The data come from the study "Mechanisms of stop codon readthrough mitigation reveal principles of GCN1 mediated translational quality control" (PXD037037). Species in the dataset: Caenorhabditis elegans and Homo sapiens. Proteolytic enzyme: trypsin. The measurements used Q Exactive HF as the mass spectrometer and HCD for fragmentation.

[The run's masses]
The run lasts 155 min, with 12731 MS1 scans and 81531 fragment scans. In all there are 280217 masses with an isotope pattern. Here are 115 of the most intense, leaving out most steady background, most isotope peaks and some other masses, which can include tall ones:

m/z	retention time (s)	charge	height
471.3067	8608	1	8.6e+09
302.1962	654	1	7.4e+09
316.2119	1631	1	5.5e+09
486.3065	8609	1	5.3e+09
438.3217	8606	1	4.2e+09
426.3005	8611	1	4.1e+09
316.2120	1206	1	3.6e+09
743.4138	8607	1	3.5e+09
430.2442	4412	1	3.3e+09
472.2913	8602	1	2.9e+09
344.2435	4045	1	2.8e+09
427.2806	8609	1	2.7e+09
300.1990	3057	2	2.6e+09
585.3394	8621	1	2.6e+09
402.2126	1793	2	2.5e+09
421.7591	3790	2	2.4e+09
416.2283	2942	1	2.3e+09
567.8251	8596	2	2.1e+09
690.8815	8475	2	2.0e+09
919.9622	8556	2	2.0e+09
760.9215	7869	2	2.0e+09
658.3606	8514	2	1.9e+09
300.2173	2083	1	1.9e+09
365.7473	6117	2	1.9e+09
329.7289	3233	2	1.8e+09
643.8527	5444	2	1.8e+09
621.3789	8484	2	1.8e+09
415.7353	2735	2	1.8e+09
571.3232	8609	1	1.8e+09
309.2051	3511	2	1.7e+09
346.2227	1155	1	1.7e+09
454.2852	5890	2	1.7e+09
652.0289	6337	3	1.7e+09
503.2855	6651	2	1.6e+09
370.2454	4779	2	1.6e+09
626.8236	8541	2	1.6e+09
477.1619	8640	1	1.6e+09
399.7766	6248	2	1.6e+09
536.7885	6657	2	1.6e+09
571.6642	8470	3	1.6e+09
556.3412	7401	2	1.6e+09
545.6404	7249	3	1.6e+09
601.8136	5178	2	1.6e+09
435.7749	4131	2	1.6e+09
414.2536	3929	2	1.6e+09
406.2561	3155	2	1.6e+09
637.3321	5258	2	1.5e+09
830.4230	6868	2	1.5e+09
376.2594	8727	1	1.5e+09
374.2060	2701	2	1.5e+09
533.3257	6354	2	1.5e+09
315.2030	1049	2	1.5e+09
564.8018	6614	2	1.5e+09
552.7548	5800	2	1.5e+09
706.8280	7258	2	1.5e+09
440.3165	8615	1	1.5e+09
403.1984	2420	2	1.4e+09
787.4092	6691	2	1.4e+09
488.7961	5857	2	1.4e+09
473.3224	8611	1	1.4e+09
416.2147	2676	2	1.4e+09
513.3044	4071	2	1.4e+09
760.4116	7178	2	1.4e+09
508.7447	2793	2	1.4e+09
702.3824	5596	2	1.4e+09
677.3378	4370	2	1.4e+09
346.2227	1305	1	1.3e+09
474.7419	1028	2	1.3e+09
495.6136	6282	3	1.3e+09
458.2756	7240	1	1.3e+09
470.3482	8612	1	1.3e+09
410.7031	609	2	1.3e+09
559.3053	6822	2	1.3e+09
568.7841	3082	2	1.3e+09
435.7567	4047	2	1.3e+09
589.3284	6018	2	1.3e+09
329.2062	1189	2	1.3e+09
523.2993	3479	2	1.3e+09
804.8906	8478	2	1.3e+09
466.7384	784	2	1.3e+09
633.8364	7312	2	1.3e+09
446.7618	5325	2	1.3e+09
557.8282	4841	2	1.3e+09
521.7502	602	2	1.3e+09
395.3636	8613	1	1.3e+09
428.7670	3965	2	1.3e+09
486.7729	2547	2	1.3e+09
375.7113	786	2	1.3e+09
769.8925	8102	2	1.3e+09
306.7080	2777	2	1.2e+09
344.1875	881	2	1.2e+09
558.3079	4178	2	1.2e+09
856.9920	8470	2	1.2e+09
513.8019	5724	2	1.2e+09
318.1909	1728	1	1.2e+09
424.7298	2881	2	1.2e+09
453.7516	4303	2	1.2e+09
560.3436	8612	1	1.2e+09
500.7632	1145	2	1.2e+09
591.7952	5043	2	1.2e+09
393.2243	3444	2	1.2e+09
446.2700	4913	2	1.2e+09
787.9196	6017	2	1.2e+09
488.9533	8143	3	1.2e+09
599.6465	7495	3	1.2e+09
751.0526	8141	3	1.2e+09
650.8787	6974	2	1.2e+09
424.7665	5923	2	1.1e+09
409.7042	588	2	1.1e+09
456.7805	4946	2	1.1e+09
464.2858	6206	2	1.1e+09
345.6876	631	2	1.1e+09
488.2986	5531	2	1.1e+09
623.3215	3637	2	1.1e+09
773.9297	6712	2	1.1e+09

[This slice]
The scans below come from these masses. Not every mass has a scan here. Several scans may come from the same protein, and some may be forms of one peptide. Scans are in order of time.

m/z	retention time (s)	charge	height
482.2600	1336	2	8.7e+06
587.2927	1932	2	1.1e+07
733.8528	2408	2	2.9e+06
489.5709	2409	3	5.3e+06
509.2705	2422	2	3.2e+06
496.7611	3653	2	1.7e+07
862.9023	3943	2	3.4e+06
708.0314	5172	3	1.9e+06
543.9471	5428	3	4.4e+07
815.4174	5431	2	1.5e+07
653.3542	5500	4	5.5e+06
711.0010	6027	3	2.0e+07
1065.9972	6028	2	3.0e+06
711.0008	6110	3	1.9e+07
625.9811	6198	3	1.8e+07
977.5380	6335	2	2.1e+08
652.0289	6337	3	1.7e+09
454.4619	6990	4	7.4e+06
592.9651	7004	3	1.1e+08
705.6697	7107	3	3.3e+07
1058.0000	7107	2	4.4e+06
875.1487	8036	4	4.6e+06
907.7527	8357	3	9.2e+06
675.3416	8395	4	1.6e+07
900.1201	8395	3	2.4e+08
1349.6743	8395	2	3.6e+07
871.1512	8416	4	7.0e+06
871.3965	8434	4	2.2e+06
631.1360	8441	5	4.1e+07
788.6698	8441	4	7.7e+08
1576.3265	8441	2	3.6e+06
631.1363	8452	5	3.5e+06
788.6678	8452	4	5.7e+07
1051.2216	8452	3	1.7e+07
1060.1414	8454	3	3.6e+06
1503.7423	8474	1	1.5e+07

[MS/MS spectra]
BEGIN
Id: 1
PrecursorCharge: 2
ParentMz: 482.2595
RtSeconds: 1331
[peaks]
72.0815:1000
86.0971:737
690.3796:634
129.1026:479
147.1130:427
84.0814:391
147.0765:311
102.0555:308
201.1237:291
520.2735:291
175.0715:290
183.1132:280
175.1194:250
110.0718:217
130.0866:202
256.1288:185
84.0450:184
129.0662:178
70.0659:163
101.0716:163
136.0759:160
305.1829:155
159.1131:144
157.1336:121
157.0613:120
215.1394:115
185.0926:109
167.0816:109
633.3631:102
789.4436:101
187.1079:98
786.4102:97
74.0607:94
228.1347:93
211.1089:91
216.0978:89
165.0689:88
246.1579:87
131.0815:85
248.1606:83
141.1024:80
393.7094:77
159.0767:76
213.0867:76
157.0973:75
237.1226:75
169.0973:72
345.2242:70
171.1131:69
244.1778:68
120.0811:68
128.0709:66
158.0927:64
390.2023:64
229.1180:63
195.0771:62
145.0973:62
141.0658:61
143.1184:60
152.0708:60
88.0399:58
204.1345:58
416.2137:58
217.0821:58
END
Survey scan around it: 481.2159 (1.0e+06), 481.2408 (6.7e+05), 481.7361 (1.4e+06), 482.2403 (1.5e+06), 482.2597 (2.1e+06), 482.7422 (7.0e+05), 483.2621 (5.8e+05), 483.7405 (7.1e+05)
Annotated peaks:
72.0815 → immonium V
74.0607 → immonium T
84.0450 → immonium Q-NH3
84.0814 → immonium K-NH3
86.0971 → immonium L/I
101.0716 → immonium Q
129.1026 → y1-H2O+
130.0866 → y1-NH3+
131.0815 → int GT-CO
141.0658 → int GT-H2O
143.1184 → int GI-CO
147.0765 → a2+
147.1130 → y1+
157.0613 → b2-H2O+
157.0973 → int VG
159.0767 → int GT
159.1131 → int SV-CO
169.0973 → int SV-H2O
171.1131 → int GI
175.0715 → b2+
183.1132 → int IS-H2O
187.1079 → int SV
201.1237 → int IS
216.0978 → int SQ
248.1606 → y2+
256.1288 → b3-H2O+
305.1829 → y3+
416.2137 → y4-NH3+
520.2735 → y5+
633.3631 → y6+
690.3796 → y7+
789.4436 → y8+
Peptide candidates: {"SSVGISQGTK": "almost certain, 99%"}

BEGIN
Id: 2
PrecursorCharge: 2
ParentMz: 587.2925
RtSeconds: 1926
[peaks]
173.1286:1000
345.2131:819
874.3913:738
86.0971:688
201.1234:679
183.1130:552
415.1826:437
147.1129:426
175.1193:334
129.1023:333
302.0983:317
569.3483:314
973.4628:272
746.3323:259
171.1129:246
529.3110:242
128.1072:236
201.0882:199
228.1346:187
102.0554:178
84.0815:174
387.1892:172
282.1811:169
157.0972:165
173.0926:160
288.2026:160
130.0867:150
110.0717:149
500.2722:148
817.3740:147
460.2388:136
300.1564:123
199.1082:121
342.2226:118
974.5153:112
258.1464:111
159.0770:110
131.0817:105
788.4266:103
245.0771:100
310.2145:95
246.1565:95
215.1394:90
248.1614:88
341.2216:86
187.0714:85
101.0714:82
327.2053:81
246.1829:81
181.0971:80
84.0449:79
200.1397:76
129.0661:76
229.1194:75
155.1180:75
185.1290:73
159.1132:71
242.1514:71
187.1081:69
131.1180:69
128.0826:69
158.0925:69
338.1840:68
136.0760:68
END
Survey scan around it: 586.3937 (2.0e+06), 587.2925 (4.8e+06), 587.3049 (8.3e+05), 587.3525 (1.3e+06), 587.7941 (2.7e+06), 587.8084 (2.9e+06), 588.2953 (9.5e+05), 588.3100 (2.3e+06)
Annotated peaks:
84.0815 → immonium K-NH3
101.0714 → int GA-CO
129.0661 → int GA
129.1023 → y1-H2O+
130.0867 → y1-NH3+
147.1129 → y1+
157.0972 → int VG
171.1129 → int PT-CO
173.1286 → a2+
181.0971 → int PT-H2O
183.1130 → b2-H2O+
199.1082 → int PT
201.1234 → b2+
228.1346 → int VGA
248.1614 → y2+
258.1464 → int TVG
282.1811 → b3-H2O+
327.2053 → y3-H2O+
345.2131 → y3+
460.2388 → y4+
746.3323 → y7+
817.3740 → y8+
874.3913 → y9+
973.4628 → y10+
Peptide candidates: {"VTVGAGNDDPTK": "almost certain, 99%"}

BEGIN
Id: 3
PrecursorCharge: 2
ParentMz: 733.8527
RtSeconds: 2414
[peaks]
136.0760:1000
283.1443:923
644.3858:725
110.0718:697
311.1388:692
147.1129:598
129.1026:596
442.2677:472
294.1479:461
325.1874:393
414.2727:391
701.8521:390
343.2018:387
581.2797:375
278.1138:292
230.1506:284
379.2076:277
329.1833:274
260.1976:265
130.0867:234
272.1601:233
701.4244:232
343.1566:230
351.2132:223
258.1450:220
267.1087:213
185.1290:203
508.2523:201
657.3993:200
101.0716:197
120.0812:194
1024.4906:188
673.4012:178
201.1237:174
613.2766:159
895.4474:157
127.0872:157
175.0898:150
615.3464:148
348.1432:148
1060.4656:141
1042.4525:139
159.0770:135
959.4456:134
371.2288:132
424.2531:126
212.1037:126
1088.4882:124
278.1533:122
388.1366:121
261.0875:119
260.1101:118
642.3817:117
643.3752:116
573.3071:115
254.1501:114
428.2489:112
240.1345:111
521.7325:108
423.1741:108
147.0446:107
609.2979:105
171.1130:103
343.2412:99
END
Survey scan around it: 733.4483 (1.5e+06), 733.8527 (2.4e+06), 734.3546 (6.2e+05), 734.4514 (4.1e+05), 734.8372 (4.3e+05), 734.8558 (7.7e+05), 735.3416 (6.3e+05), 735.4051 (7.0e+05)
Annotated peaks:
101.0716 → a2+
110.0718 → immonium H
129.1026 → y1-H2O+
130.0867 → y1-NH3+
136.0760 → immonium Y
147.1129 → y1+
230.1506 → y2-CH4SO+
294.1479 → y2+
351.2132 → a4+
379.2076 → b4+
508.2523 → b5+
521.7325 → b10-H2O++
581.2797 → y10-CH4SO++
609.2979 → b6+
613.2766 → y10++
701.8521 → precursor-CH4SO++
895.4474 → y8-CH4SO+
959.4456 → y8+
1024.4906 → y9-CH4SO+
1042.4525 → b10-H2O+
1060.4656 → b10+
1088.4882 → y9+
Peptide candidates: {"AGIHETSYNSIM(ox)K": "almost certain, 99%"}

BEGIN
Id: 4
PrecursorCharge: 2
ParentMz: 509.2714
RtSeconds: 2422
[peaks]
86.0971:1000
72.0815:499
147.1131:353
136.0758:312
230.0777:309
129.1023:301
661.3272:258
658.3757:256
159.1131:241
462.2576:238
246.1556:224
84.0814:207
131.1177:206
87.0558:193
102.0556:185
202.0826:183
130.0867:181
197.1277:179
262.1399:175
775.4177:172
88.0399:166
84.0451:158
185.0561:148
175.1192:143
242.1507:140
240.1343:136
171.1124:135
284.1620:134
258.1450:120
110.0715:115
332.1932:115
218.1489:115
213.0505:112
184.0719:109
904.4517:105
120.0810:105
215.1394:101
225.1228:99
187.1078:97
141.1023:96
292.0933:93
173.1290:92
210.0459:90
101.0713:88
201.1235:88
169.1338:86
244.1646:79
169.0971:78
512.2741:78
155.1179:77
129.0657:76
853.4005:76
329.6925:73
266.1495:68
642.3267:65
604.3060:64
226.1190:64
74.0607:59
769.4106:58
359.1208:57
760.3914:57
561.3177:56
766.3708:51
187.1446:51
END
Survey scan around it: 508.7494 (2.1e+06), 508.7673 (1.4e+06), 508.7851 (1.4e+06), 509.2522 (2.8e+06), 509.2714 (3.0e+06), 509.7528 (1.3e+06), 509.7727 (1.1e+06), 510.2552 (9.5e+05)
Annotated peaks:
72.0815 → immonium V
86.0971 → immonium L/I
88.0399 → immonium D
171.1124 → b2+
175.1192 → y1+
240.1343 → b3-H2O+
246.1556 → y2+
258.1450 → b3+
604.3060 → y6+
661.3272 → y7+
760.3914 → y8+
904.4517 → y10+
Peptide candidates: {"IGSVGSVGDAR": "almost certain, 99%"}

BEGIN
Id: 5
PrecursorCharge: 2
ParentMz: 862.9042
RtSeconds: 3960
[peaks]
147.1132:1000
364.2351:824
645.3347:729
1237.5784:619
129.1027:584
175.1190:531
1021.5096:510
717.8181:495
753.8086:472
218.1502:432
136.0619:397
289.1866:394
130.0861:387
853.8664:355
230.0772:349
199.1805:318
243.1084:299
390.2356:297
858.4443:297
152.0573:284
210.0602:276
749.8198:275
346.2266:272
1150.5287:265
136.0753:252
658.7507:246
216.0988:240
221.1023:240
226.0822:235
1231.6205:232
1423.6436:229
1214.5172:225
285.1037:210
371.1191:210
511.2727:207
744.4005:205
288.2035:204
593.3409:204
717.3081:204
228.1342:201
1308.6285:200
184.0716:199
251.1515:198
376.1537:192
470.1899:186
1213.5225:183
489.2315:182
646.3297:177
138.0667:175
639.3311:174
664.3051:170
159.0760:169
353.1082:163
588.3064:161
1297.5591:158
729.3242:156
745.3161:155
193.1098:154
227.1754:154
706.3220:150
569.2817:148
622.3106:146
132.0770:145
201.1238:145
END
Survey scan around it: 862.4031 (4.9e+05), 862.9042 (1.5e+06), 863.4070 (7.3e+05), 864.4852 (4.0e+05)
Annotated peaks: none
Peptide candidates: unknown

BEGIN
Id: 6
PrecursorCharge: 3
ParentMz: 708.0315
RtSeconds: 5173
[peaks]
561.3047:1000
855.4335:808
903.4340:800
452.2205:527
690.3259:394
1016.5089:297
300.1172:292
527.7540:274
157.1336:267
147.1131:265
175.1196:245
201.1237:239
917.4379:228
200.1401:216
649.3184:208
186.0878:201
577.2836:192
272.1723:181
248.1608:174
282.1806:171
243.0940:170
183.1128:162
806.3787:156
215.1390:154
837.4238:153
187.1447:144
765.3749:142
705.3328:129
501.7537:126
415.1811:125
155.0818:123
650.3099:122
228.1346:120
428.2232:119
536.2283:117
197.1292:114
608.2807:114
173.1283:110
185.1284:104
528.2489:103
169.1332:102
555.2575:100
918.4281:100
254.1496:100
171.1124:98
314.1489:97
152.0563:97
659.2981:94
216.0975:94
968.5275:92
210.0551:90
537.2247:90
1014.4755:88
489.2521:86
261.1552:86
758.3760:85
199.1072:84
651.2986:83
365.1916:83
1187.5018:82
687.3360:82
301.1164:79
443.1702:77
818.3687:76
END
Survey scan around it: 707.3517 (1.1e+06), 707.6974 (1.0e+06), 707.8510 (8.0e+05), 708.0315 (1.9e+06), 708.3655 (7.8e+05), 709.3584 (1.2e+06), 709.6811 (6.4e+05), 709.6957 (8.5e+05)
Annotated peaks:
147.1131 → y1+
169.1332 → a2+
197.1292 → b2+
216.0975 → int GTG
248.1608 → y2+
254.1496 → b3+
282.1806 → int IPA
428.2232 → y9++
577.2836 → b11++
687.3360 → y7+
758.3760 → y8+
837.4238 → y9-H2O+
855.4335 → y9+
917.4379 → b9+
968.5275 → y10+
1016.5089 → b10+
Peptide candidates: {"VPGINGDTYVHIPAGTGSHTK selected as M+1": "almost certain, 99%"}

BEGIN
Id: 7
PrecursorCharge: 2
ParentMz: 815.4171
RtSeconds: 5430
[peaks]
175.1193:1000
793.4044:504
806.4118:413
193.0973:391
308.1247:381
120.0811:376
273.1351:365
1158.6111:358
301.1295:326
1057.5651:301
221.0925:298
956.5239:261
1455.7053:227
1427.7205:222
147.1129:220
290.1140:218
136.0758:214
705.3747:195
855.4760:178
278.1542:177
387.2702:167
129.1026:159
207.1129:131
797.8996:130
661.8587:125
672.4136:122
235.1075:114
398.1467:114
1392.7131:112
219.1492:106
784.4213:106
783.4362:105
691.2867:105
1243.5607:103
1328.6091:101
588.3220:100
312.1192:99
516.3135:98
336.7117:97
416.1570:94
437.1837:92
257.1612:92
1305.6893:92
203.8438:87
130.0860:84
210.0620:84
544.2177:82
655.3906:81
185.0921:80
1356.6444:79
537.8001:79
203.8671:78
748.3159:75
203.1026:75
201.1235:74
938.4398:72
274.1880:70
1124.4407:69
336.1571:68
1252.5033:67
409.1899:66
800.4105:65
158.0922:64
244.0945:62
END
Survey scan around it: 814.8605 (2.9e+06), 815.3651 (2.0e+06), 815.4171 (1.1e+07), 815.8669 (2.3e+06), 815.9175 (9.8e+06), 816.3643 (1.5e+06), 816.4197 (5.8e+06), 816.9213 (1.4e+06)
Annotated peaks:
120.0811 → immonium F
136.0758 → immonium Y
158.0922 → y1-NH3+
175.1193 → y1+
185.0921 → int TT-H2O
193.0973 → a2+
203.1026 → int TT
207.1129 → int SF-CO
221.0925 → b2+
235.1075 → int SF
257.1612 → y2-NH3+
274.1880 → y2+
290.1140 → b3-H2O+
308.1247 → b3+
336.1571 → int SFT
387.2702 → y3+
437.1837 → b4-H2O+
516.3135 → y4+
537.8001 → y9++
588.3220 → y10++
655.3906 → y5-NH3+
661.8587 → y11++
672.4136 → y5+
705.3747 → y12++
806.4118 → precursor-H2O++
855.4760 → y7-NH3+
956.5239 → y8-NH3+
1057.5651 → y9-NH3+
1158.6111 → y10-NH3+
1243.5607 → b11+
1305.6893 → y11-NH3+
1356.6444 → b12+
1392.7131 → y12-NH3+
1427.7205 → a13+
1455.7053 → b13+
Peptide candidates: {"GYSFTTTAEREIVR": "almost certain, 99%"}
Looks chimeric with: HYDQFGFNDQVMK [z=2] - y1+ 147.1129, y2+ 278.1542, b2+ 301.1295, b3+ 416.1570, b4+ 544.2177, b5+ 691.2867, y8+ 938.4398, b9+ 1124.4407, b10+ 1252.5033

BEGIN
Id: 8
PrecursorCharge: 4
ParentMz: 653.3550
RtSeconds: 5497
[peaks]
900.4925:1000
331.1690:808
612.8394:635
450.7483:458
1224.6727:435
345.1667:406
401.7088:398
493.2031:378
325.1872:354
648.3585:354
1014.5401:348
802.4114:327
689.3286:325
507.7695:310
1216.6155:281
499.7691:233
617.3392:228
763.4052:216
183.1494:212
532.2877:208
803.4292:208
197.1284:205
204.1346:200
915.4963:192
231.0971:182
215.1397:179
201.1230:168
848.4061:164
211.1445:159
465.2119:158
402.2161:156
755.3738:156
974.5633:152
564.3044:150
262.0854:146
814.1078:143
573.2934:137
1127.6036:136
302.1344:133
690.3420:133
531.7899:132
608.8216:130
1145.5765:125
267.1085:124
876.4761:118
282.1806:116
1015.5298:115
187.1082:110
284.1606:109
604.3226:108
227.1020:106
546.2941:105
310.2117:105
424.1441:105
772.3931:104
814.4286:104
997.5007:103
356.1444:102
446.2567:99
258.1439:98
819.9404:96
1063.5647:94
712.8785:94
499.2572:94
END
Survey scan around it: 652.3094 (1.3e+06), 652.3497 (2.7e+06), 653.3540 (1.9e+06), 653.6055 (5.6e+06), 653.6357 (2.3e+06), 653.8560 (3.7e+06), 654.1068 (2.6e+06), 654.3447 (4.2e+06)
Annotated peaks:
183.1494 → int PL-CO
197.1284 → int PV
211.1445 → int PL
215.1397 → int LT
227.1020 → int PE
231.0971 → int TE
258.1439 → y2-H2O+
267.1085 → int EH
282.1806 → int APL
284.1606 → int PK(cm)
302.1344 → int TEA
310.2117 → int PVL
325.1872 → int PLN
356.1444 → int PEE
402.2161 → y6++
450.7483 → y7++
493.2031 → int PEEH
499.2572 → y8-NH3++
507.7695 → y8++
546.2941 → y4+
564.3044 → y9++
604.3226 → y10-NH3++
612.8394 → y10++
617.3392 → y5+
648.3585 → y11++
689.3286 → int PEEHPV
712.8785 → y12++
763.4052 → y13++
803.4292 → y6+
814.1078 → y21+++
819.9404 → y14++
876.4761 → y15++
900.4925 → y7+
974.5633 → y17++
997.5007 → y8-NH3+
1014.5401 → y8+
1127.6036 → y9+
1224.6727 → y10+
Peptide candidates: {"VAPEEHPVLLTEAPLNPK(cm)ANREK": "more likely than not, 75%", "something else": "less likely, 25%"}

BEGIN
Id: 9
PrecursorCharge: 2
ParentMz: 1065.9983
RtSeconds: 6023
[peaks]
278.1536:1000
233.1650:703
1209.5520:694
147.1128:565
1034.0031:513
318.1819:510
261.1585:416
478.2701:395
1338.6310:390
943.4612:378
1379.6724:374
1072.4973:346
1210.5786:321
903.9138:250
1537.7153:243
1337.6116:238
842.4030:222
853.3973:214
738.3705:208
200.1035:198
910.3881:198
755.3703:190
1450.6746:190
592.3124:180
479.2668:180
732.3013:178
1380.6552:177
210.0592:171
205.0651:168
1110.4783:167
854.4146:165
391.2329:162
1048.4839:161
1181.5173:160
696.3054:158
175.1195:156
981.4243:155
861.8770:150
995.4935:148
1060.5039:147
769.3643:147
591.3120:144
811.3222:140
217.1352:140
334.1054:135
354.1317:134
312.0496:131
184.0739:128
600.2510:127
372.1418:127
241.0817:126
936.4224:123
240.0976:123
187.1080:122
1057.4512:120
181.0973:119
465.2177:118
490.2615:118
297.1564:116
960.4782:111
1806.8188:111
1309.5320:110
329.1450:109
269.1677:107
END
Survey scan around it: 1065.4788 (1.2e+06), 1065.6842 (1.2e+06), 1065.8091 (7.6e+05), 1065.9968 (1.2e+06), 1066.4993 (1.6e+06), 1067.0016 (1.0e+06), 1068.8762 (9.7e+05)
Annotated peaks:
147.1128 → y1+
205.0651 → int GM(ox)
233.1650 → a2+
261.1585 → b2+
278.1536 → y2+
318.1819 → b3+
334.1054 → int GM(ox)E
391.2329 → y3+
465.2177 → b4+
478.2701 → y4+
592.3124 → y5+
755.3703 → y6+
769.3643 → y14++
842.4030 → y7+
861.8770 → b16-H2O++
943.4612 → y8+
995.4935 → b10-CH4SO+
1072.4973 → y9+
1209.5520 → y10+
1379.6724 → y12+
1450.6746 → y13+
1537.7153 → y14+
Peptide candidates: {"FLGM(ox)ESAGIHETSYNSIMK": "almost certain, 99%"}

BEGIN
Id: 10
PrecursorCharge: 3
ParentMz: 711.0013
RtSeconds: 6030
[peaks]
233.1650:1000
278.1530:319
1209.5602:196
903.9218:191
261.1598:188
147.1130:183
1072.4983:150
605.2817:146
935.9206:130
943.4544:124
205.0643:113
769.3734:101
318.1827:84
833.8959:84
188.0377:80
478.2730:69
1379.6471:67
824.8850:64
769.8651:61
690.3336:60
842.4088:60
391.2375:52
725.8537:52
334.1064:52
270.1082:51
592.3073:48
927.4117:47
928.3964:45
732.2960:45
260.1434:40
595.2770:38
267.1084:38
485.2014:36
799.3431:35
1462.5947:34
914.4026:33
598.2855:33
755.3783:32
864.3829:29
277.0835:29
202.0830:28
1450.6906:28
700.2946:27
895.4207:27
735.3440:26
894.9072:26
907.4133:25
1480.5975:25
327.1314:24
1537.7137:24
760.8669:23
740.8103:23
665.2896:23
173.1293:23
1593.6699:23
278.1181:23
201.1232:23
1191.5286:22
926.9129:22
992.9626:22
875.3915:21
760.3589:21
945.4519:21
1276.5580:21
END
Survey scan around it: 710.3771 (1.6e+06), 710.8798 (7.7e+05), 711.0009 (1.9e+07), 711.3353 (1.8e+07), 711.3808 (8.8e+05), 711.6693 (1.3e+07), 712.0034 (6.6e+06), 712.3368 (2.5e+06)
Same neutral mass as scan 9, at another charge and at about the same time. Shared peaks include that scan's y7+, y8+, y9+, y10+, y12+, y13+, y14+ and y14++.
Annotated peaks:
147.1130 → y1+
173.1293 → int SI-CO
201.1232 → int SI
202.0830 → int NS
205.0643 → int GM(ox)
233.1650 → a2+
260.1434 → y2-H2O+
261.1598 → b2+
267.1084 → int HE
277.0835 → int M(ox)E
278.1530 → y2+
318.1827 → b3+
334.1064 → int GM(ox)E
391.2375 → y3+
478.2730 → y4+
592.3073 → y5+
605.2817 → y10++
690.3336 → y12++
725.8537 → y13++
755.3783 → y6+
760.3589 → y14-H2O++
760.8669 → y14-NH3++
769.3734 → y14++
824.8850 → y15-H2O++
833.8959 → y15++
842.4088 → y7+
903.9218 → y17-CH4SO++
907.4133 → y16++
926.9129 → y17-H2O++
927.4117 → b17++
935.9206 → y17++
943.4544 → y8+
1072.4983 → y9+
1191.5286 → y10-H2O+
1209.5602 → y10+
1379.6471 → y12+
1450.6906 → y13+
1537.7137 → y14+
Peptide candidates: {"FLGM(ox)ESAGIHETSYNSIMK": "almost certain, 99%"}

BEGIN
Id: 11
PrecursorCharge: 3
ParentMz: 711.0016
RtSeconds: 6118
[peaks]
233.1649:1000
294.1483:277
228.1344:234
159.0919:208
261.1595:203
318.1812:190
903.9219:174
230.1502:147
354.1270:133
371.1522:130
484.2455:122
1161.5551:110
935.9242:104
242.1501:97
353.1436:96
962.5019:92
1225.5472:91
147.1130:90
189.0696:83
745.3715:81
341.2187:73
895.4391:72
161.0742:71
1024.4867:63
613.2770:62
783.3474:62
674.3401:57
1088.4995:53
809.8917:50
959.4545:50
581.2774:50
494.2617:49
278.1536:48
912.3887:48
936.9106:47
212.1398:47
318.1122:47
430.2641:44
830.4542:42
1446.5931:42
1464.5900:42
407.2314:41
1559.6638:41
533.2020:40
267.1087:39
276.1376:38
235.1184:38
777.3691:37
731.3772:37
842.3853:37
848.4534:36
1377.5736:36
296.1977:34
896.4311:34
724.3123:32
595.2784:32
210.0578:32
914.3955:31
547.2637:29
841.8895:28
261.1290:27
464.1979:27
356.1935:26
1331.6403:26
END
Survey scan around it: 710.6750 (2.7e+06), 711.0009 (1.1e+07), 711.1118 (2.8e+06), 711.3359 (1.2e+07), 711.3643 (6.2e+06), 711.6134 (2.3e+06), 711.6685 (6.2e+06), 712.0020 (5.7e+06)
Same precursor as scan 10. A modification may sit on another residue here, which would move the fragments between the two sites. Recurring here: that scan's b2+, b3+, y1+ and y17++.
Annotated peaks:
147.1130 → y1+
161.0742 → int GM-CO
189.0696 → int GM
230.1502 → y2-CH4SO+
233.1649 → a2+
242.1501 → int AGI
261.1290 → int IM(ox)
261.1595 → b2+
267.1087 → int HE
276.1376 → y2-H2O+
294.1483 → y2+
318.1122 → int GME
318.1812 → b3+
407.2314 → y3+
430.2641 → y4-CH4SO+
494.2617 → y4+
581.2774 → y10-CH4SO++
613.2770 → y10++
745.3715 → y14-CH4SO++
777.3691 → y14++
809.8917 → y15-CH4SO++
841.8895 → y15++
842.3853 → y15++ isotope
903.9219 → y17-CH4SO++
935.9242 → y17++
959.4545 → y8+
1088.4995 → y9+
1161.5551 → y10-CH4SO+
1225.5472 → y10+
Peptide candidates: {"FLGMESAGIHETSYNSIM(ox)K": "almost certain, 99%"}

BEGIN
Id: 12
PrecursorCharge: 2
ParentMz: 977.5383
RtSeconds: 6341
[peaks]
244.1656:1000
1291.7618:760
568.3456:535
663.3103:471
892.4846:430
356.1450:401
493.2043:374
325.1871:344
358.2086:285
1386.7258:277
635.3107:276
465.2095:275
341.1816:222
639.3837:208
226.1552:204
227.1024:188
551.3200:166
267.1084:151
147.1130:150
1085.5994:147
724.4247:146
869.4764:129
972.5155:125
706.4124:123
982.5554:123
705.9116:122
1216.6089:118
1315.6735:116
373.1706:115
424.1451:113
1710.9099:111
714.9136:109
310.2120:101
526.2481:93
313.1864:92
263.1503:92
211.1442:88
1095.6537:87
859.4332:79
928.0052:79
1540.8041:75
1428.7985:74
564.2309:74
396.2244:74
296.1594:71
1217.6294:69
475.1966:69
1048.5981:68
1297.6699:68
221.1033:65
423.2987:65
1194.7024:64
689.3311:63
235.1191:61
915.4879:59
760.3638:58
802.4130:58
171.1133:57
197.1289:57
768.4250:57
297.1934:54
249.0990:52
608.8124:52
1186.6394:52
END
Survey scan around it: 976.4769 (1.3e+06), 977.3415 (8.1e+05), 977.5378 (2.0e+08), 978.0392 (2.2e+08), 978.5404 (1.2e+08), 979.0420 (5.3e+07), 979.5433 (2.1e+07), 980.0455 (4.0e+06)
Annotated peaks:
147.1130 → y1+
171.1133 → b2+
197.1289 → int PV
211.1442 → int PL
226.1552 → y2-H2O+
227.1024 → int PE
235.1191 → int HP
244.1656 → y2+
249.0990 → int EH-H2O
267.1084 → int EH
310.2120 → int PVL
325.1871 → int PLN
341.1816 → y3-NH3+
356.1450 → int PEE
358.2086 → y3+
396.2244 → int APLN
423.2987 → int PVLL
493.2043 → int PEEH
526.2481 → b5+
551.3200 → y5-NH3+
568.3456 → y5+
635.3107 → a6+
639.3837 → y6+
663.3103 → b6+
705.9116 → y13-H2O++
706.4124 → y13-H2O++ isotope
714.9136 → y13++
760.3638 → b7+
768.4250 → y7+
859.4332 → b8+
869.4764 → y8+
892.4846 → y16++
928.0052 → y17++
972.5155 → b9+
982.5554 → y9+
1085.5994 → b10+
1186.6394 → b11+
1194.7024 → y11+
1291.7618 → y12+
1297.6699 → b12-H2O+
1386.7258 → b13+
1710.9099 → b16+
Peptide candidates: {"VAPEEHPVLLTEAPLNPK": "almost certain, 99%"}

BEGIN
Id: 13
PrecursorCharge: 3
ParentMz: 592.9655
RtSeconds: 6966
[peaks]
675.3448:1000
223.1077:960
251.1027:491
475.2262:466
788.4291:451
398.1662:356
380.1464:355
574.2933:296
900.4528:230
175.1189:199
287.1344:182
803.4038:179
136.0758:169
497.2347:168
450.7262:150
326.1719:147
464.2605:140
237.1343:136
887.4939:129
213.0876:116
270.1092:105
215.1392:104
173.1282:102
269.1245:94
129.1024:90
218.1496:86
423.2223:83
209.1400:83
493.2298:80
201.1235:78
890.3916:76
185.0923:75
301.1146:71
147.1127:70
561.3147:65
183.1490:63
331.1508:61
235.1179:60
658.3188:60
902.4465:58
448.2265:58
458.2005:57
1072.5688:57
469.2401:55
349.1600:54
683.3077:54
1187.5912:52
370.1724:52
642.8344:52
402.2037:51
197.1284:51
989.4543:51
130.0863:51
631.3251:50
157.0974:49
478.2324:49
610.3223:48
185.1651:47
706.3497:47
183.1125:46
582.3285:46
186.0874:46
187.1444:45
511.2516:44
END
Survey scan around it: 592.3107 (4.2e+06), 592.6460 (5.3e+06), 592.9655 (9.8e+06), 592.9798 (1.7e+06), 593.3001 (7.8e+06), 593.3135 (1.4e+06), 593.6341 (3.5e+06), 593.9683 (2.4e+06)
Annotated peaks:
129.1024 → int VG-CO
136.0758 → immonium Y
157.0974 → int VG
173.1282 → int TV-CO
175.1189 → y1+
183.1125 → int TV-H2O
185.0923 → int PD-CO
186.0874 → int GQ
187.1444 → int IT-CO
197.1284 → int IT-H2O
201.1235 → int TV
213.0876 → int PD
215.1392 → int IT
223.1077 → a2+
251.1027 → b2+
270.1092 → int PDG
287.1344 → y2-NH3+
301.1146 → int DGQ
326.1719 → int LPD
380.1464 → b3+
398.1662 → int PDGQ
458.2005 → y4-NH3+
475.2262 → y4+
493.2298 → b4+
497.2347 → int PDGQV
574.2933 → y5+
610.3223 → int PDGQVI
642.8344 → y12++
658.3188 → y6-NH3+
675.3448 → y6+
788.4291 → y7+
887.4939 → y8+
890.3916 → b8+
989.4543 → b9+
1072.5688 → y10+
1187.5912 → y11+
Peptide candidates: {"SYELPDGQVITVGNER": "almost certain, 99%"}

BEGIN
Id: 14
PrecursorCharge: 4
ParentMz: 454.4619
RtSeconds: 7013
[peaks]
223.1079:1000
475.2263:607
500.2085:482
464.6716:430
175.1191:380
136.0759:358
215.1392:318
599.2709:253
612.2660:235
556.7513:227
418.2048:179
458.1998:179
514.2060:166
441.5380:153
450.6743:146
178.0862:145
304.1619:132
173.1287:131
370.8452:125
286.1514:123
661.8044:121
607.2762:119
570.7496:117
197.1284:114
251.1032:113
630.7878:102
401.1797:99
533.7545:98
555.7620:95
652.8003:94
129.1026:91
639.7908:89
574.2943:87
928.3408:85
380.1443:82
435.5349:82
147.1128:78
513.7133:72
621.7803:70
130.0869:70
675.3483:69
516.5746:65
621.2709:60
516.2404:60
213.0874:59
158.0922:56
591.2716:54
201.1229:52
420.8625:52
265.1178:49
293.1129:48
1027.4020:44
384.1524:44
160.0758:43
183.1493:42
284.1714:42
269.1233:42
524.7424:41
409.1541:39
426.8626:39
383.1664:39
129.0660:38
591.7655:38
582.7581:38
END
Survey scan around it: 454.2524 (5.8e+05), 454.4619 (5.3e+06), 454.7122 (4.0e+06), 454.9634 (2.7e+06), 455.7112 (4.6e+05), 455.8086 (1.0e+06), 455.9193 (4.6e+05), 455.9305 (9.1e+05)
Compared with scan 13, the neutral mass is about 37.94 Da heavier. Shared peaks include scan 13's b2+, b3+, y1+, y4+, y5+ and y6+. Moved by the same mass, divided by the ion's charge: scan 13's b8+ to 928.3408, b9+ to 1027.4020, y12++ to 661.8044.
Annotated peaks:
136.0759 → immonium Y
158.0922 → y1-NH3+
173.1287 → int TV-CO
175.1191 → y1+
197.1284 → int IT-H2O
201.1229 → int TV
215.1392 → int IT
223.1079 → a2+
251.1032 → b2+
265.1178 → int YE-CO
286.1514 → y2-H2O+
293.1129 → int YE
304.1619 → y2+
380.1443 → b3+
401.1797 → y3-NH3+
418.2048 → y3+
458.1998 → y4-NH3+
475.2263 → y4+
574.2943 → y5+
652.8003 → y12-H2O++
661.8044 → y12++
675.3483 → y6+
928.3408 → b8+
1027.4020 → b9+
Peptide candidates: {"SYELPDGQVITVGNER with a calcium ion in place of two protons (+37.947 Da) (unlocalised)": "highly likely, 90%"}

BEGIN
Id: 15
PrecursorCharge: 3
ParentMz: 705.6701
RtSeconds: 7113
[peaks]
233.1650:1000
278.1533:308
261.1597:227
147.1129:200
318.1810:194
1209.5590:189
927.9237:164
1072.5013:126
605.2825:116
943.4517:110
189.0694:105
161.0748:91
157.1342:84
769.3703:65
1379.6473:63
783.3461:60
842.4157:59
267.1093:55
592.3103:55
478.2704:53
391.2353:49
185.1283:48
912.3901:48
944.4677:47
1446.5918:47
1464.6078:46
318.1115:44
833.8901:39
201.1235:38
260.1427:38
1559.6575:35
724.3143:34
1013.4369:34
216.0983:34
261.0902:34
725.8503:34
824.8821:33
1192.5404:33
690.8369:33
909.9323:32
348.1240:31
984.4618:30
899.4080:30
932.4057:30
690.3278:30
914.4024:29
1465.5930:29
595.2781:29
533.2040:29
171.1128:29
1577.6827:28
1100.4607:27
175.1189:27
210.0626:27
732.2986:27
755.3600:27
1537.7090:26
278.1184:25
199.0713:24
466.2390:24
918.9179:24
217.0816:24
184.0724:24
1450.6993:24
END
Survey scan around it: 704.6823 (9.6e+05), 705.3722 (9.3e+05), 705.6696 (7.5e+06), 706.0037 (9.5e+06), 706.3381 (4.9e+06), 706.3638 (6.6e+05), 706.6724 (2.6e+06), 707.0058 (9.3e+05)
Relative to scan 9, this peptide measures about 15.99 Da lighter. Shared peaks include scan 9's y7+, y8+, y9+, y10+, y12+, y13+, y14+ and y14++.
Annotated peaks:
147.1129 → y1+
161.0748 → int GM-CO
171.1128 → int LG
189.0694 → int GM
199.0713 → int ES-H2O
201.1235 → int SI
216.0983 → int SAG
217.0816 → int ES
233.1650 → a2+
260.1427 → y2-H2O+
261.0902 → int ME
261.1597 → b2+
267.1093 → int HE
278.1533 → y2+
318.1115 → int GME
318.1810 → b3+
348.1240 → int MES
391.2353 → y3+
478.2704 → y4+
592.3103 → y5+
605.2825 → y10++
690.3278 → y12++
725.8503 → y13++
769.3703 → y14++
824.8821 → y15-H2O++
833.8901 → y15++
842.4157 → y7+
899.4080 → y16++
918.9179 → y17-H2O++
927.9237 → y17++
943.4517 → y8+
984.4618 → y18++
1072.5013 → y9+
1192.5404 → y10-NH3+
1209.5590 → y10+
1379.6473 → y12+
1450.6993 → y13+
1537.7090 → y14+
Peptide candidates: {"FLGMESAGIHETSYNSIMK": "almost certain, 99%"}

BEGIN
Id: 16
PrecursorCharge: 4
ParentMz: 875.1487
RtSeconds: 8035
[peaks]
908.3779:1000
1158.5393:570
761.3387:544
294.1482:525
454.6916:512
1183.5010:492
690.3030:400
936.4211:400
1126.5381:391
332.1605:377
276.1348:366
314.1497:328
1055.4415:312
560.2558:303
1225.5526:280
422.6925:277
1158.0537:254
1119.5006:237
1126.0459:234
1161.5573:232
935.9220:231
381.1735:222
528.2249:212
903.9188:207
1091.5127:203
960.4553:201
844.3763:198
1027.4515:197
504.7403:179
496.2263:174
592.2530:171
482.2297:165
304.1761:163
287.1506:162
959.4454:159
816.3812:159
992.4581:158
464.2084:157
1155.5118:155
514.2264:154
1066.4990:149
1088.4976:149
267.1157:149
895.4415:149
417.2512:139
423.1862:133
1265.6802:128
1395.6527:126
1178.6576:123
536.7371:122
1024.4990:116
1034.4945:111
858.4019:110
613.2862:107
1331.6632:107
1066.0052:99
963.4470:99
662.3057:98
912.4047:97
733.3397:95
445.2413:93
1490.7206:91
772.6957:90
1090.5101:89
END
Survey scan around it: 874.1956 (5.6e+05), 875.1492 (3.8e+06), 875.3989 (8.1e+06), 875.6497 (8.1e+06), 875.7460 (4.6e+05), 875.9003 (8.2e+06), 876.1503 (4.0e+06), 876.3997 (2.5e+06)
Against scan 11, the neutral mass is about 1366.58 Da heavier. The peaks in common include that scan's y2+, y8+, y9+, y10+, y10++ and y17++.
Annotated peaks:
276.1348 → int FQ
287.1506 → b2-NH3+
294.1482 → y2+
304.1761 → b2+
314.1497 → int PSF-H2O
332.1605 → int PSF
381.1735 → b6++
445.2413 → int PSFL
454.6916 → b7++
464.2084 → b3+
528.2249 → b8++
592.2530 → b9++
613.2862 → y10++
662.3057 → a5+
690.3030 → b5+
733.3397 → a6+
761.3387 → b6+
844.3763 → b7-CH4SO+
858.4019 → y7+
903.9188 → y17-CH4SO++
908.3779 → b7+
935.9220 → y17++
936.4211 → y17++ isotope
959.4454 → y8+
960.4553 → y18-CH4SO++
992.4581 → y18++
1024.4990 → y9-CH4SO+
1027.4515 → a8+
1055.4415 → b8+
1066.0052 → y19++
1066.4990 → y19++ isotope
1088.4976 → y9+
1119.5006 → b9-CH4SO+
1126.0459 → y21-CH4SO++
1126.5381 → y21-CH4SO++ isotope
1155.5118 → a9+
1158.0537 → y21++
1161.5573 → y10-CH4SO+
1183.5010 → b9+
1225.5526 → y10+
1331.6632 → y12-CH4SO+
1395.6527 → y12+
Peptide candidates: {"FRC(cam)PEAM(ox)FQPSFLGMESAGIHETSYNSIM(ox)K": "almost certain, 99%"}

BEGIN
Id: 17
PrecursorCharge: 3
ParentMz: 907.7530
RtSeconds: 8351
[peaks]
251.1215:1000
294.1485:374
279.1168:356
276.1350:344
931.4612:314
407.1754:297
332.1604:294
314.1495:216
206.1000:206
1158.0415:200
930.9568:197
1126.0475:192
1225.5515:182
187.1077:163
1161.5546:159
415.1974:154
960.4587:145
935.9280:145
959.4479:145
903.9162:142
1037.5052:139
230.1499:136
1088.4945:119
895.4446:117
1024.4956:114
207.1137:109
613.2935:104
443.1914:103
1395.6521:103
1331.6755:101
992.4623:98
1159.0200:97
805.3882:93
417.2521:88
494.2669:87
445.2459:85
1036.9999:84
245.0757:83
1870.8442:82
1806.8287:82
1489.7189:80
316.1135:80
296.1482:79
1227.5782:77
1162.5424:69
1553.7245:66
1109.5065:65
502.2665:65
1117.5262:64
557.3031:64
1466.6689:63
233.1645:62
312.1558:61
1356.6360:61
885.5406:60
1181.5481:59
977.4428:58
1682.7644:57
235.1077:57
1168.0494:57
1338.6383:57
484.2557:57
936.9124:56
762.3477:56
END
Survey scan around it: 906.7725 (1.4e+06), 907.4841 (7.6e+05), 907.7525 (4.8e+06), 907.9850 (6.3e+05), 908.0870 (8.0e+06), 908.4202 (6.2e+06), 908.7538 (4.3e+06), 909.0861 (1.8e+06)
Relative to scan 11, this peptide measures about 590.25 Da heavier. The peaks in common include that scan's y2+, y4+, y8+, y9+, y10+ and y17++.
Annotated peaks:
207.1137 → int SF-CO
230.1499 → y2-CH4SO+
235.1077 → int SF
251.1215 → a2+
276.1350 → int FQ
279.1168 → b2+
294.1485 → y2+
296.1482 → y5-NH3++
314.1495 → int PSF-H2O
332.1604 → int PSF
407.1754 → b3+
445.2459 → int PSFL
494.2669 → y4+
502.2665 → int PSFLG
903.9162 → y17-CH4SO++
935.9280 → y17++
959.4479 → y8+
960.4587 → y18-CH4SO++
992.4623 → y18++
1024.4956 → y9-CH4SO+
1088.4945 → y9+
1109.5065 → y20++
1126.0475 → y21-CH4SO++
1158.0415 → y21++
1161.5546 → y10-CH4SO+
1225.5515 → y10+
1338.6383 → y11+
1395.6521 → y12+
1553.7245 → y14+
1682.7644 → y15+
1806.8287 → y17-CH4SO+
1870.8442 → y17+
Peptide candidates: {"MFQPSFLGMESAGIHETSYNSIM(ox)K": "almost certain, 99%"}

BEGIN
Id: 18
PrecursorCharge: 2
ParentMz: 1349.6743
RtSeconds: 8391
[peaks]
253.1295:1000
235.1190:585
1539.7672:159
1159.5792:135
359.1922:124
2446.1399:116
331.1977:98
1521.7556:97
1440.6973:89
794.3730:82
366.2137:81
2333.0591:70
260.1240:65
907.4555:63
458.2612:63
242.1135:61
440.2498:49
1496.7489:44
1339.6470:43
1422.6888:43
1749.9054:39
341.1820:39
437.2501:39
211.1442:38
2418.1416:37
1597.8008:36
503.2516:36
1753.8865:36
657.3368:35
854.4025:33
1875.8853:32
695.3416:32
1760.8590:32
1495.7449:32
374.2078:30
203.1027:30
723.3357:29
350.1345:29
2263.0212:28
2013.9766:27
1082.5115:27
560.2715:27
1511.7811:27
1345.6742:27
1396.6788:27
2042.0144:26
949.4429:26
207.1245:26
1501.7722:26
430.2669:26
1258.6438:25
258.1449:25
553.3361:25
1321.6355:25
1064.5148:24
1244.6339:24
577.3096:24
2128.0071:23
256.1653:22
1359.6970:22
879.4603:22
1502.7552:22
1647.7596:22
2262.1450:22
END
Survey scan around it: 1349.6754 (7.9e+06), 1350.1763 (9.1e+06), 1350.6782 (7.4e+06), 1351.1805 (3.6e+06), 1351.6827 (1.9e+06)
Annotated peaks:
203.1027 → b2+
211.1442 → int PI
235.1190 → y2-H2O+
242.1135 → b3-H2O+
253.1295 → y2+
256.1653 → int GVV
258.1449 → int TGV
260.1240 → b3+
331.1977 → a4+
341.1820 → b4-H2O+
350.1345 → int YEG
359.1922 → b4+
366.2137 → y3+
374.2078 → int PIY
430.2669 → a5+
437.2501 → y4+
440.2498 → b5-H2O+
458.2612 → b5+
503.2516 → int PIYE
553.3361 → b6-H2O+
560.2715 → int PIYEG
657.3368 → y6+
723.3357 → int PIYEGY
949.4429 → y8+
1159.5792 → y10+
1258.6438 → y11+
1321.6355 → b14-H2O+
1339.6470 → b14+
1359.6970 → y12+
1422.6888 → b15-H2O+
1440.6973 → b15+
1496.7489 → y13+
1521.7556 → b16-H2O+
1539.7672 → b16+
1597.8008 → y14+
1749.9054 → b18+
1753.8865 → y16+
2042.0144 → b20+
2128.0071 → y20+
Peptide candidates: {"TTGVVLDSGDGVTHTVPIYEGYALPH": "almost certain, 99%"}

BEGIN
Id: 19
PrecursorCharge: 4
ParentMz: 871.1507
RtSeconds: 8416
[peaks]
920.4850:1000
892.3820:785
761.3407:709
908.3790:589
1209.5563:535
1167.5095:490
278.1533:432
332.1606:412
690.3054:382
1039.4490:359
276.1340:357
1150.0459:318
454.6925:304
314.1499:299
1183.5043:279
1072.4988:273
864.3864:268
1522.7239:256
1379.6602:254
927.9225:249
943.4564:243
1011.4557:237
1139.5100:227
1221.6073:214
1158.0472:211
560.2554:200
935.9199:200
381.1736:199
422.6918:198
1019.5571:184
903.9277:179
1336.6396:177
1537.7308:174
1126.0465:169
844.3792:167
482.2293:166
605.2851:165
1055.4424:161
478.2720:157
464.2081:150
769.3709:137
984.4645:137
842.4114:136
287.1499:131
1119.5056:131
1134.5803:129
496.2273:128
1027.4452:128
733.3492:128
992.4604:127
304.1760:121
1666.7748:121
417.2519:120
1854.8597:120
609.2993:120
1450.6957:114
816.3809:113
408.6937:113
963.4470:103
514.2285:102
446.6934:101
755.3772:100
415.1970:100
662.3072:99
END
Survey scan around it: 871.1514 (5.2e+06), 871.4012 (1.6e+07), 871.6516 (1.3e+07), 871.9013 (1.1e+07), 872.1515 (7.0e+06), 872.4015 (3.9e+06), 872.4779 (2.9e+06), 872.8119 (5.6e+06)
Against scan 16, the neutral mass is about 15.99 Da lighter. Recurring here: that scan's b2+, b3+, b5+, b6+, b6++, y17++, y18++ and y21++. Shifted by that mass, divided by the ion's charge: that scan's b7+ to 892.3820, b7++ to 446.6934, b8+ to 1039.4490, b9+ to 1167.5095, y2+ to 278.1533.
Annotated peaks:
276.1340 → int FQ
278.1533 → y2+
287.1499 → b2-NH3+
304.1760 → b2+
314.1499 → int PSF-H2O
332.1606 → int PSF
381.1736 → b6++
446.6934 → b7++
464.2081 → b3+
478.2720 → y4+
605.2851 → y10++
662.3072 → a5+
690.3054 → b5+
733.3492 → a6+
755.3772 → y6+
761.3407 → b6+
769.3709 → y14++
842.4114 → y7+
864.3864 → a7+
892.3820 → b7+
935.9199 → y17++
943.4564 → y8+
992.4604 → y18++
1011.4557 → a8+
1039.4490 → b8+
1072.4988 → y9+
1126.0465 → y21-CH4SO++
1139.5100 → a9+
1158.0472 → y21++
1167.5095 → b9+
1209.5563 → y10+
1379.6602 → y12+
1450.6957 → y13+
1537.7308 → y14+
1666.7748 → y15+
Peptide candidates: {"FRC(cam)PEAMFQPSFLGM(ox)ESAGIHETSYNSIMK": "more likely than not, 80%", "FRC(cam)PEAM(ox)FQPSFLGMESAGIHETSYNSIMK": "less likely, 15%"}

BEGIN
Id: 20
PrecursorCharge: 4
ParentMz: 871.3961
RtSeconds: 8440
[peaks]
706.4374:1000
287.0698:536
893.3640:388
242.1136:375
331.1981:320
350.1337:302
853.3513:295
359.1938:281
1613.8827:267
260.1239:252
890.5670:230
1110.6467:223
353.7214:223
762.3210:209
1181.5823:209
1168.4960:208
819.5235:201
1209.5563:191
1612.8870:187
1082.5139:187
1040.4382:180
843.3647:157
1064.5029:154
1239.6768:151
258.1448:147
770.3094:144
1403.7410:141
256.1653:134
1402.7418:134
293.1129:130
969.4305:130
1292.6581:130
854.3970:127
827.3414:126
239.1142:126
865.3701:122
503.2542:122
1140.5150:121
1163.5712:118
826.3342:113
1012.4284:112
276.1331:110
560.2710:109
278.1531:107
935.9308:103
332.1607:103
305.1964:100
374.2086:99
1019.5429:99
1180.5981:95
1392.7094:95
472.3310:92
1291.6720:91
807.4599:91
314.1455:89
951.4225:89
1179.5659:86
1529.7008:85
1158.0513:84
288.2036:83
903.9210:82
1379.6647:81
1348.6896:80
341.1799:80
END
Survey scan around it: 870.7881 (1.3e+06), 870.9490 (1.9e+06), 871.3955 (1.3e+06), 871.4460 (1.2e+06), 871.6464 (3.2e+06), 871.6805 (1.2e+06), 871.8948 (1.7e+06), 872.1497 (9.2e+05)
Annotated peaks: none
Peptide candidates: unassigned

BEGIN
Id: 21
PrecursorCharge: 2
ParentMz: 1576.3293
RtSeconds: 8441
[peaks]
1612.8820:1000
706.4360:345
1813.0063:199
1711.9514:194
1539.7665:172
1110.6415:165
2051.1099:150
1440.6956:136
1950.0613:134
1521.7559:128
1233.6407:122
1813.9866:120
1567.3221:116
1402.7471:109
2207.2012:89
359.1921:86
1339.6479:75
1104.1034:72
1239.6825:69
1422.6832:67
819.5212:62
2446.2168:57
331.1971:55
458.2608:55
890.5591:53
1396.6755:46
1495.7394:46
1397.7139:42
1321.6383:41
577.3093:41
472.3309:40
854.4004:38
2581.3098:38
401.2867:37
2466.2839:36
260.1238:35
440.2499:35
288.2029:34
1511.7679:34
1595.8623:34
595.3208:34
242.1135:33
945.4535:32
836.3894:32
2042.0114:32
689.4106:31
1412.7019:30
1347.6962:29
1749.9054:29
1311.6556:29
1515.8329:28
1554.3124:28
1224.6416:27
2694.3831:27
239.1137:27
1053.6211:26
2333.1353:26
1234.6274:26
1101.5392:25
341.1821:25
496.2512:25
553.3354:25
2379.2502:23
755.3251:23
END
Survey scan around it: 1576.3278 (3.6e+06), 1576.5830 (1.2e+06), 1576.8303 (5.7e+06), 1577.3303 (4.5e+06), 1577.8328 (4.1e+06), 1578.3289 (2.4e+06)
Relative to scan 18, the neutral mass is about 453.31 Da heavier. Recurring here: scan 18's b3+, b4+, b5+, b14+, b15+, b16+, b18+ and b20+. Shifted by that mass: that scan's y2+ to 706.4360 (y6+ here), y3+ to 819.5212 (y7+ here), y4+ to 890.5591 (y8+ here), y6+ to 1110.6415 (y10+ here), y8+ to 1402.7471 (y12+ here).
Annotated peaks:
239.1137 → int TH
242.1135 → b3-H2O+
260.1238 → b3+
288.2029 → y2+
331.1971 → a4+
341.1821 → b4-H2O+
359.1921 → b4+
401.2867 → y3+
440.2499 → b5-H2O+
458.2608 → b5+
553.3354 → b6-H2O+
689.4106 → y6-NH3+
706.4360 → y6+
819.5212 → y7+
890.5591 → y8+
945.4535 → b10+
1053.6211 → y9+
1101.5392 → b12+
1104.1034 → y20++
1110.6415 → y10+
1224.6416 → y23-H2O++
1233.6407 → y23++
1239.6825 → y11+
1311.6556 → a14+
1321.6383 → b14-H2O+
1339.6479 → b14+
1347.6962 → y25++
1402.7471 → y12+
1412.7019 → a15+
1422.6832 → b15-H2O+
1440.6956 → b15+
1511.7679 → a16+
1515.8329 → y13+
1521.7559 → b16-H2O+
1539.7665 → b16+
1567.3221 → precursor-H2O++
1595.8623 → y14-NH3+
1612.8820 → y14+
1711.9514 → y15+
1749.9054 → b18+
1813.0063 → y16+
1950.0613 → y17+
2042.0114 → b20+
2051.1099 → y18+
2207.2012 → y20+
2333.1353 → b23+
2379.2502 → y22+
2446.2168 → b24+
2466.2839 → y23+
2581.3098 → y24+
2694.3831 → y25+
Peptide candidates: {"TTGVVLDSGDGVTHTVPIYEGYALPHAILR": "almost certain, 99%"}

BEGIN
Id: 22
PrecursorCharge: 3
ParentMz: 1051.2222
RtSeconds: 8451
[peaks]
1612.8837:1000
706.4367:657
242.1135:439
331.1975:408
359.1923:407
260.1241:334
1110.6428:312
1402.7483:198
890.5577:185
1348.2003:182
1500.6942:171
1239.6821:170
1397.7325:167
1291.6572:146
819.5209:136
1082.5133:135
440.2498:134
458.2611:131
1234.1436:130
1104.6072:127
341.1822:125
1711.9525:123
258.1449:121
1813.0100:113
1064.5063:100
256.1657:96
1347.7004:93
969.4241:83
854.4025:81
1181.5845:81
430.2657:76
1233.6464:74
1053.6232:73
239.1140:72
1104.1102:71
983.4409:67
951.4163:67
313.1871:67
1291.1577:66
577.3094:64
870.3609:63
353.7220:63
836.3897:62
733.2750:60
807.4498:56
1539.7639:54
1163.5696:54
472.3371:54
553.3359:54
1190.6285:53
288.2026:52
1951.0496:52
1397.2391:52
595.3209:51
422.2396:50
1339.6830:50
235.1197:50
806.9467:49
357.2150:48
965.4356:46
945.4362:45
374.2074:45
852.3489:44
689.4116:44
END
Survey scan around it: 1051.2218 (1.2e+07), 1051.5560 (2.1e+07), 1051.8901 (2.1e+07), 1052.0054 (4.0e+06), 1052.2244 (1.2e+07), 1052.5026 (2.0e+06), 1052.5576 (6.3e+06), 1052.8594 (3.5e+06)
Same neutral mass as scan 21, at another charge and at about the same time. Shared peaks include that scan's y11+, y12+, y14+, y15+, y16+, y20++, y23++ and y25++.
Annotated peaks:
235.1197 → int PH
239.1140 → int TH
242.1135 → b3-H2O+
256.1657 → int GVV
258.1449 → int TGV
260.1241 → b3+
288.2026 → y2+
331.1975 → a4+
341.1822 → b4-H2O+
353.7220 → y6++
357.2150 → int TGVV
359.1923 → b4+
374.2074 → int PIY
430.2657 → a5+
440.2498 → b5-H2O+
458.2611 → b5+
553.3359 → b6-H2O+
689.4116 → y6-NH3+
706.4367 → y6+
806.9467 → y14++
807.4498 → y14++ isotope
819.5209 → y7+
890.5577 → y8+
1053.6232 → y9+
1104.1102 → y20++
1104.6072 → y20++ isotope
1110.6428 → y10+
1233.6464 → y23++
1234.1436 → y23++ isotope
1239.6821 → y11+
1291.1577 → y24++
1291.6572 → y24++ isotope
1347.7004 → y25++
1348.2003 → y25++ isotope
1397.2391 → y26++
1397.7325 → y26++ isotope
1402.7483 → y12+
1539.7639 → b16+
1612.8837 → y14+
1711.9525 → y15+
1813.0100 → y16+
Peptide candidates: {"TTGVVLDSGDGVTHTVPIYEGYALPHAILR": "almost certain, 99%"}

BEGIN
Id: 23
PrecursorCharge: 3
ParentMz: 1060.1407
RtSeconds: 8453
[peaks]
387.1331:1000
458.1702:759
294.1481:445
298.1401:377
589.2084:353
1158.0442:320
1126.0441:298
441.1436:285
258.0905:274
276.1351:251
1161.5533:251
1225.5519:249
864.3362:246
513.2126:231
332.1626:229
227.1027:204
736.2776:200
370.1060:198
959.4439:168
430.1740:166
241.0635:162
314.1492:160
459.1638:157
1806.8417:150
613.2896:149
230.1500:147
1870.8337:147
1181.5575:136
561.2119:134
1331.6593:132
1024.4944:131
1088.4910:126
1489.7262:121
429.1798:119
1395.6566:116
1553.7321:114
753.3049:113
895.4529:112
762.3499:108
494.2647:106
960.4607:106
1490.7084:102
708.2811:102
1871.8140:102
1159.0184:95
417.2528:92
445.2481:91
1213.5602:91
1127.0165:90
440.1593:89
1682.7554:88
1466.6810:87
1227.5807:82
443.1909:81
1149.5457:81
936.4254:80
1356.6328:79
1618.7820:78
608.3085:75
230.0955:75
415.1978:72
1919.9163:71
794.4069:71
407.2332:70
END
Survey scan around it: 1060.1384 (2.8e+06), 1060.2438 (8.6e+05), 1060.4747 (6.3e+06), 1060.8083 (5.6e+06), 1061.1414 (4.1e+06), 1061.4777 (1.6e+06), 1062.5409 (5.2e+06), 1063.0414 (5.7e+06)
Against scan 16, this peptide measures about 319.17 Da lighter. Shared peaks include that scan's y2+, y8+, y9+, y10+, y12+ and y21++. Moved by the same mass: that scan's b7+ to 589.2084 (b5+ here), b8+ to 736.2776 (b6+ here), b9+ to 864.3362 (b7+ here).
Annotated peaks:
227.1027 → int PE
230.0955 → a2+
230.1500 → y2-CH4SO+
258.0905 → b2+
276.1351 → y2-H2O+
294.1481 → y2+
298.1401 → int PEA
314.1492 → int PSF-H2O
332.1626 → int PSF
387.1331 → b3+
407.2332 → y3+
429.1798 → int PEAM
430.1740 → a4+
440.1593 → b4-H2O+
458.1702 → b4+
494.2647 → y4+
561.2119 → a5+
589.2084 → b5+
608.3085 → y5+
708.2811 → a6+
736.2776 → b6+
794.4069 → y7-CH4SO+
864.3362 → b7+
895.4529 → y8-CH4SO+
959.4439 → y8+
1024.4944 → y9-CH4SO+
1088.4910 → y9+
1126.0441 → y21-CH4SO++
1158.0442 → y21++
1161.5533 → y10-CH4SO+
1213.5602 → y22-NH3++
1225.5519 → y10+
1331.6593 → y12-CH4SO+
1395.6566 → y12+
1466.6810 → y13+
1489.7262 → y14-CH4SO+
1553.7321 → y14+
1682.7554 → y15+
1806.8417 → y17-CH4SO+
1870.8337 → y17+
1919.9163 → y18-CH4SO+
Peptide candidates: {"C(cam)PEAMFQPSFLGMESAGIHETSYNSIM(ox)K": "almost certain, 99%"}

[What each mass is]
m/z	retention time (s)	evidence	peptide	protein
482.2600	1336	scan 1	SSVGISQGTK	mrps-18C
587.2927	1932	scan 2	VTVGAGNDDPTK	mrps-18C
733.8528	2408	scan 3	AGIHETSYNSIM(ox)K	act-1 (or a close relative)
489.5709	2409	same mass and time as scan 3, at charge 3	AGIHETSYNSIM(ox)K	act-1 (or a close relative)
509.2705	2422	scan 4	IGSVGSVGDAR	mrps-18C
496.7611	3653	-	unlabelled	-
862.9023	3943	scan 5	unlabelled	-
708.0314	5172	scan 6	VPGINGDTYVHIPAGTGSHTK selected as M+1	dnj-10
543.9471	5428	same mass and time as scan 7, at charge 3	GYSFTTTAEREIVR	act-1 (or a close relative)
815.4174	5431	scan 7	GYSFTTTAEREIVR	act-1 (or a close relative)
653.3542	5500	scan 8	VAPEEHPVLLTEAPLNPK(cm)ANREK (uncertain)	act-1 (or a close relative), if the peptide is right
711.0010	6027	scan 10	FLGM(ox)ESAGIHETSYNSIMK	act-1 (or a close relative)
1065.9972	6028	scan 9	FLGM(ox)ESAGIHETSYNSIMK	act-1 (or a close relative)
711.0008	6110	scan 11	FLGMESAGIHETSYNSIM(ox)K	act-1 (or a close relative)
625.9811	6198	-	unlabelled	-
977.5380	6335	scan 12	VAPEEHPVLLTEAPLNPK	act-1 (or a close relative)
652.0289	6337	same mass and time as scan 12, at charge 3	VAPEEHPVLLTEAPLNPK	act-1 (or a close relative)
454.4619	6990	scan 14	SYELPDGQVITVGNER + a calcium ion in place of two protons (+37.947 Da) (site open)	act-1 (or a close relative)
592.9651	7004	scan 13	SYELPDGQVITVGNER	act-1 (or a close relative)
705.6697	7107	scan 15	FLGMESAGIHETSYNSIMK	act-1 (or a close relative)
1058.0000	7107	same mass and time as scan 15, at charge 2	FLGMESAGIHETSYNSIMK	act-1 (or a close relative)
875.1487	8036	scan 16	FRC(cam)PEAM(ox)FQPSFLGMESAGIHETSYNSIM(ox)K	act-1
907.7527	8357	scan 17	MFQPSFLGMESAGIHETSYNSIM(ox)K	act-1
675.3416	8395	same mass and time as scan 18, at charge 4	TTGVVLDSGDGVTHTVPIYEGYALPH	act-1 (or a close relative)
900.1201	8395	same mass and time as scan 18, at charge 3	TTGVVLDSGDGVTHTVPIYEGYALPH	act-1 (or a close relative)
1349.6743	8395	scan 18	TTGVVLDSGDGVTHTVPIYEGYALPH	act-1 (or a close relative)
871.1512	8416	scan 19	FRC(cam)PEAMFQPSFLGM(ox)ESAGIHETSYNSIMK (site uncertain)	act-1
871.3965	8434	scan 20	unlabelled	-
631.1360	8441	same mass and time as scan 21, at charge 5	TTGVVLDSGDGVTHTVPIYEGYALPHAILR	act-1 (or a close relative)
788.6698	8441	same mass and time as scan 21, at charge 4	TTGVVLDSGDGVTHTVPIYEGYALPHAILR	act-1 (or a close relative)
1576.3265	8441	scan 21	TTGVVLDSGDGVTHTVPIYEGYALPHAILR	act-1 (or a close relative)
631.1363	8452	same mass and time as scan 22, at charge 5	TTGVVLDSGDGVTHTVPIYEGYALPHAILR	act-1 (or a close relative)
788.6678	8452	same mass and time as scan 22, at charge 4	TTGVVLDSGDGVTHTVPIYEGYALPHAILR	act-1 (or a close relative)
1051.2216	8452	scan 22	TTGVVLDSGDGVTHTVPIYEGYALPHAILR	act-1 (or a close relative)
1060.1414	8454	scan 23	C(cam)PEAMFQPSFLGMESAGIHETSYNSIM(ox)K	act-1
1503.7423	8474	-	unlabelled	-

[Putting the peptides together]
- Scans 1, 2 and 4: 3 peptides of Large ribosomal subunit protein uL3m (mrps-18C, P49404). These scans cover residues 55-64, 165-176 and 259-269 of its 403 residues.
- Scans 3, 7, 9, 10, 11, 12, 13, 14, 15, 16, 17, 18, 19, 21, 22 and 23: 10 peptides of Actin-1 (act-1, P0DM41). These scans cover residues 97-114, 149-178, 198-211 and 240-285 of its 376 residues. 7 of the peptides could also come from a close relative. Scan 8 may belong here too.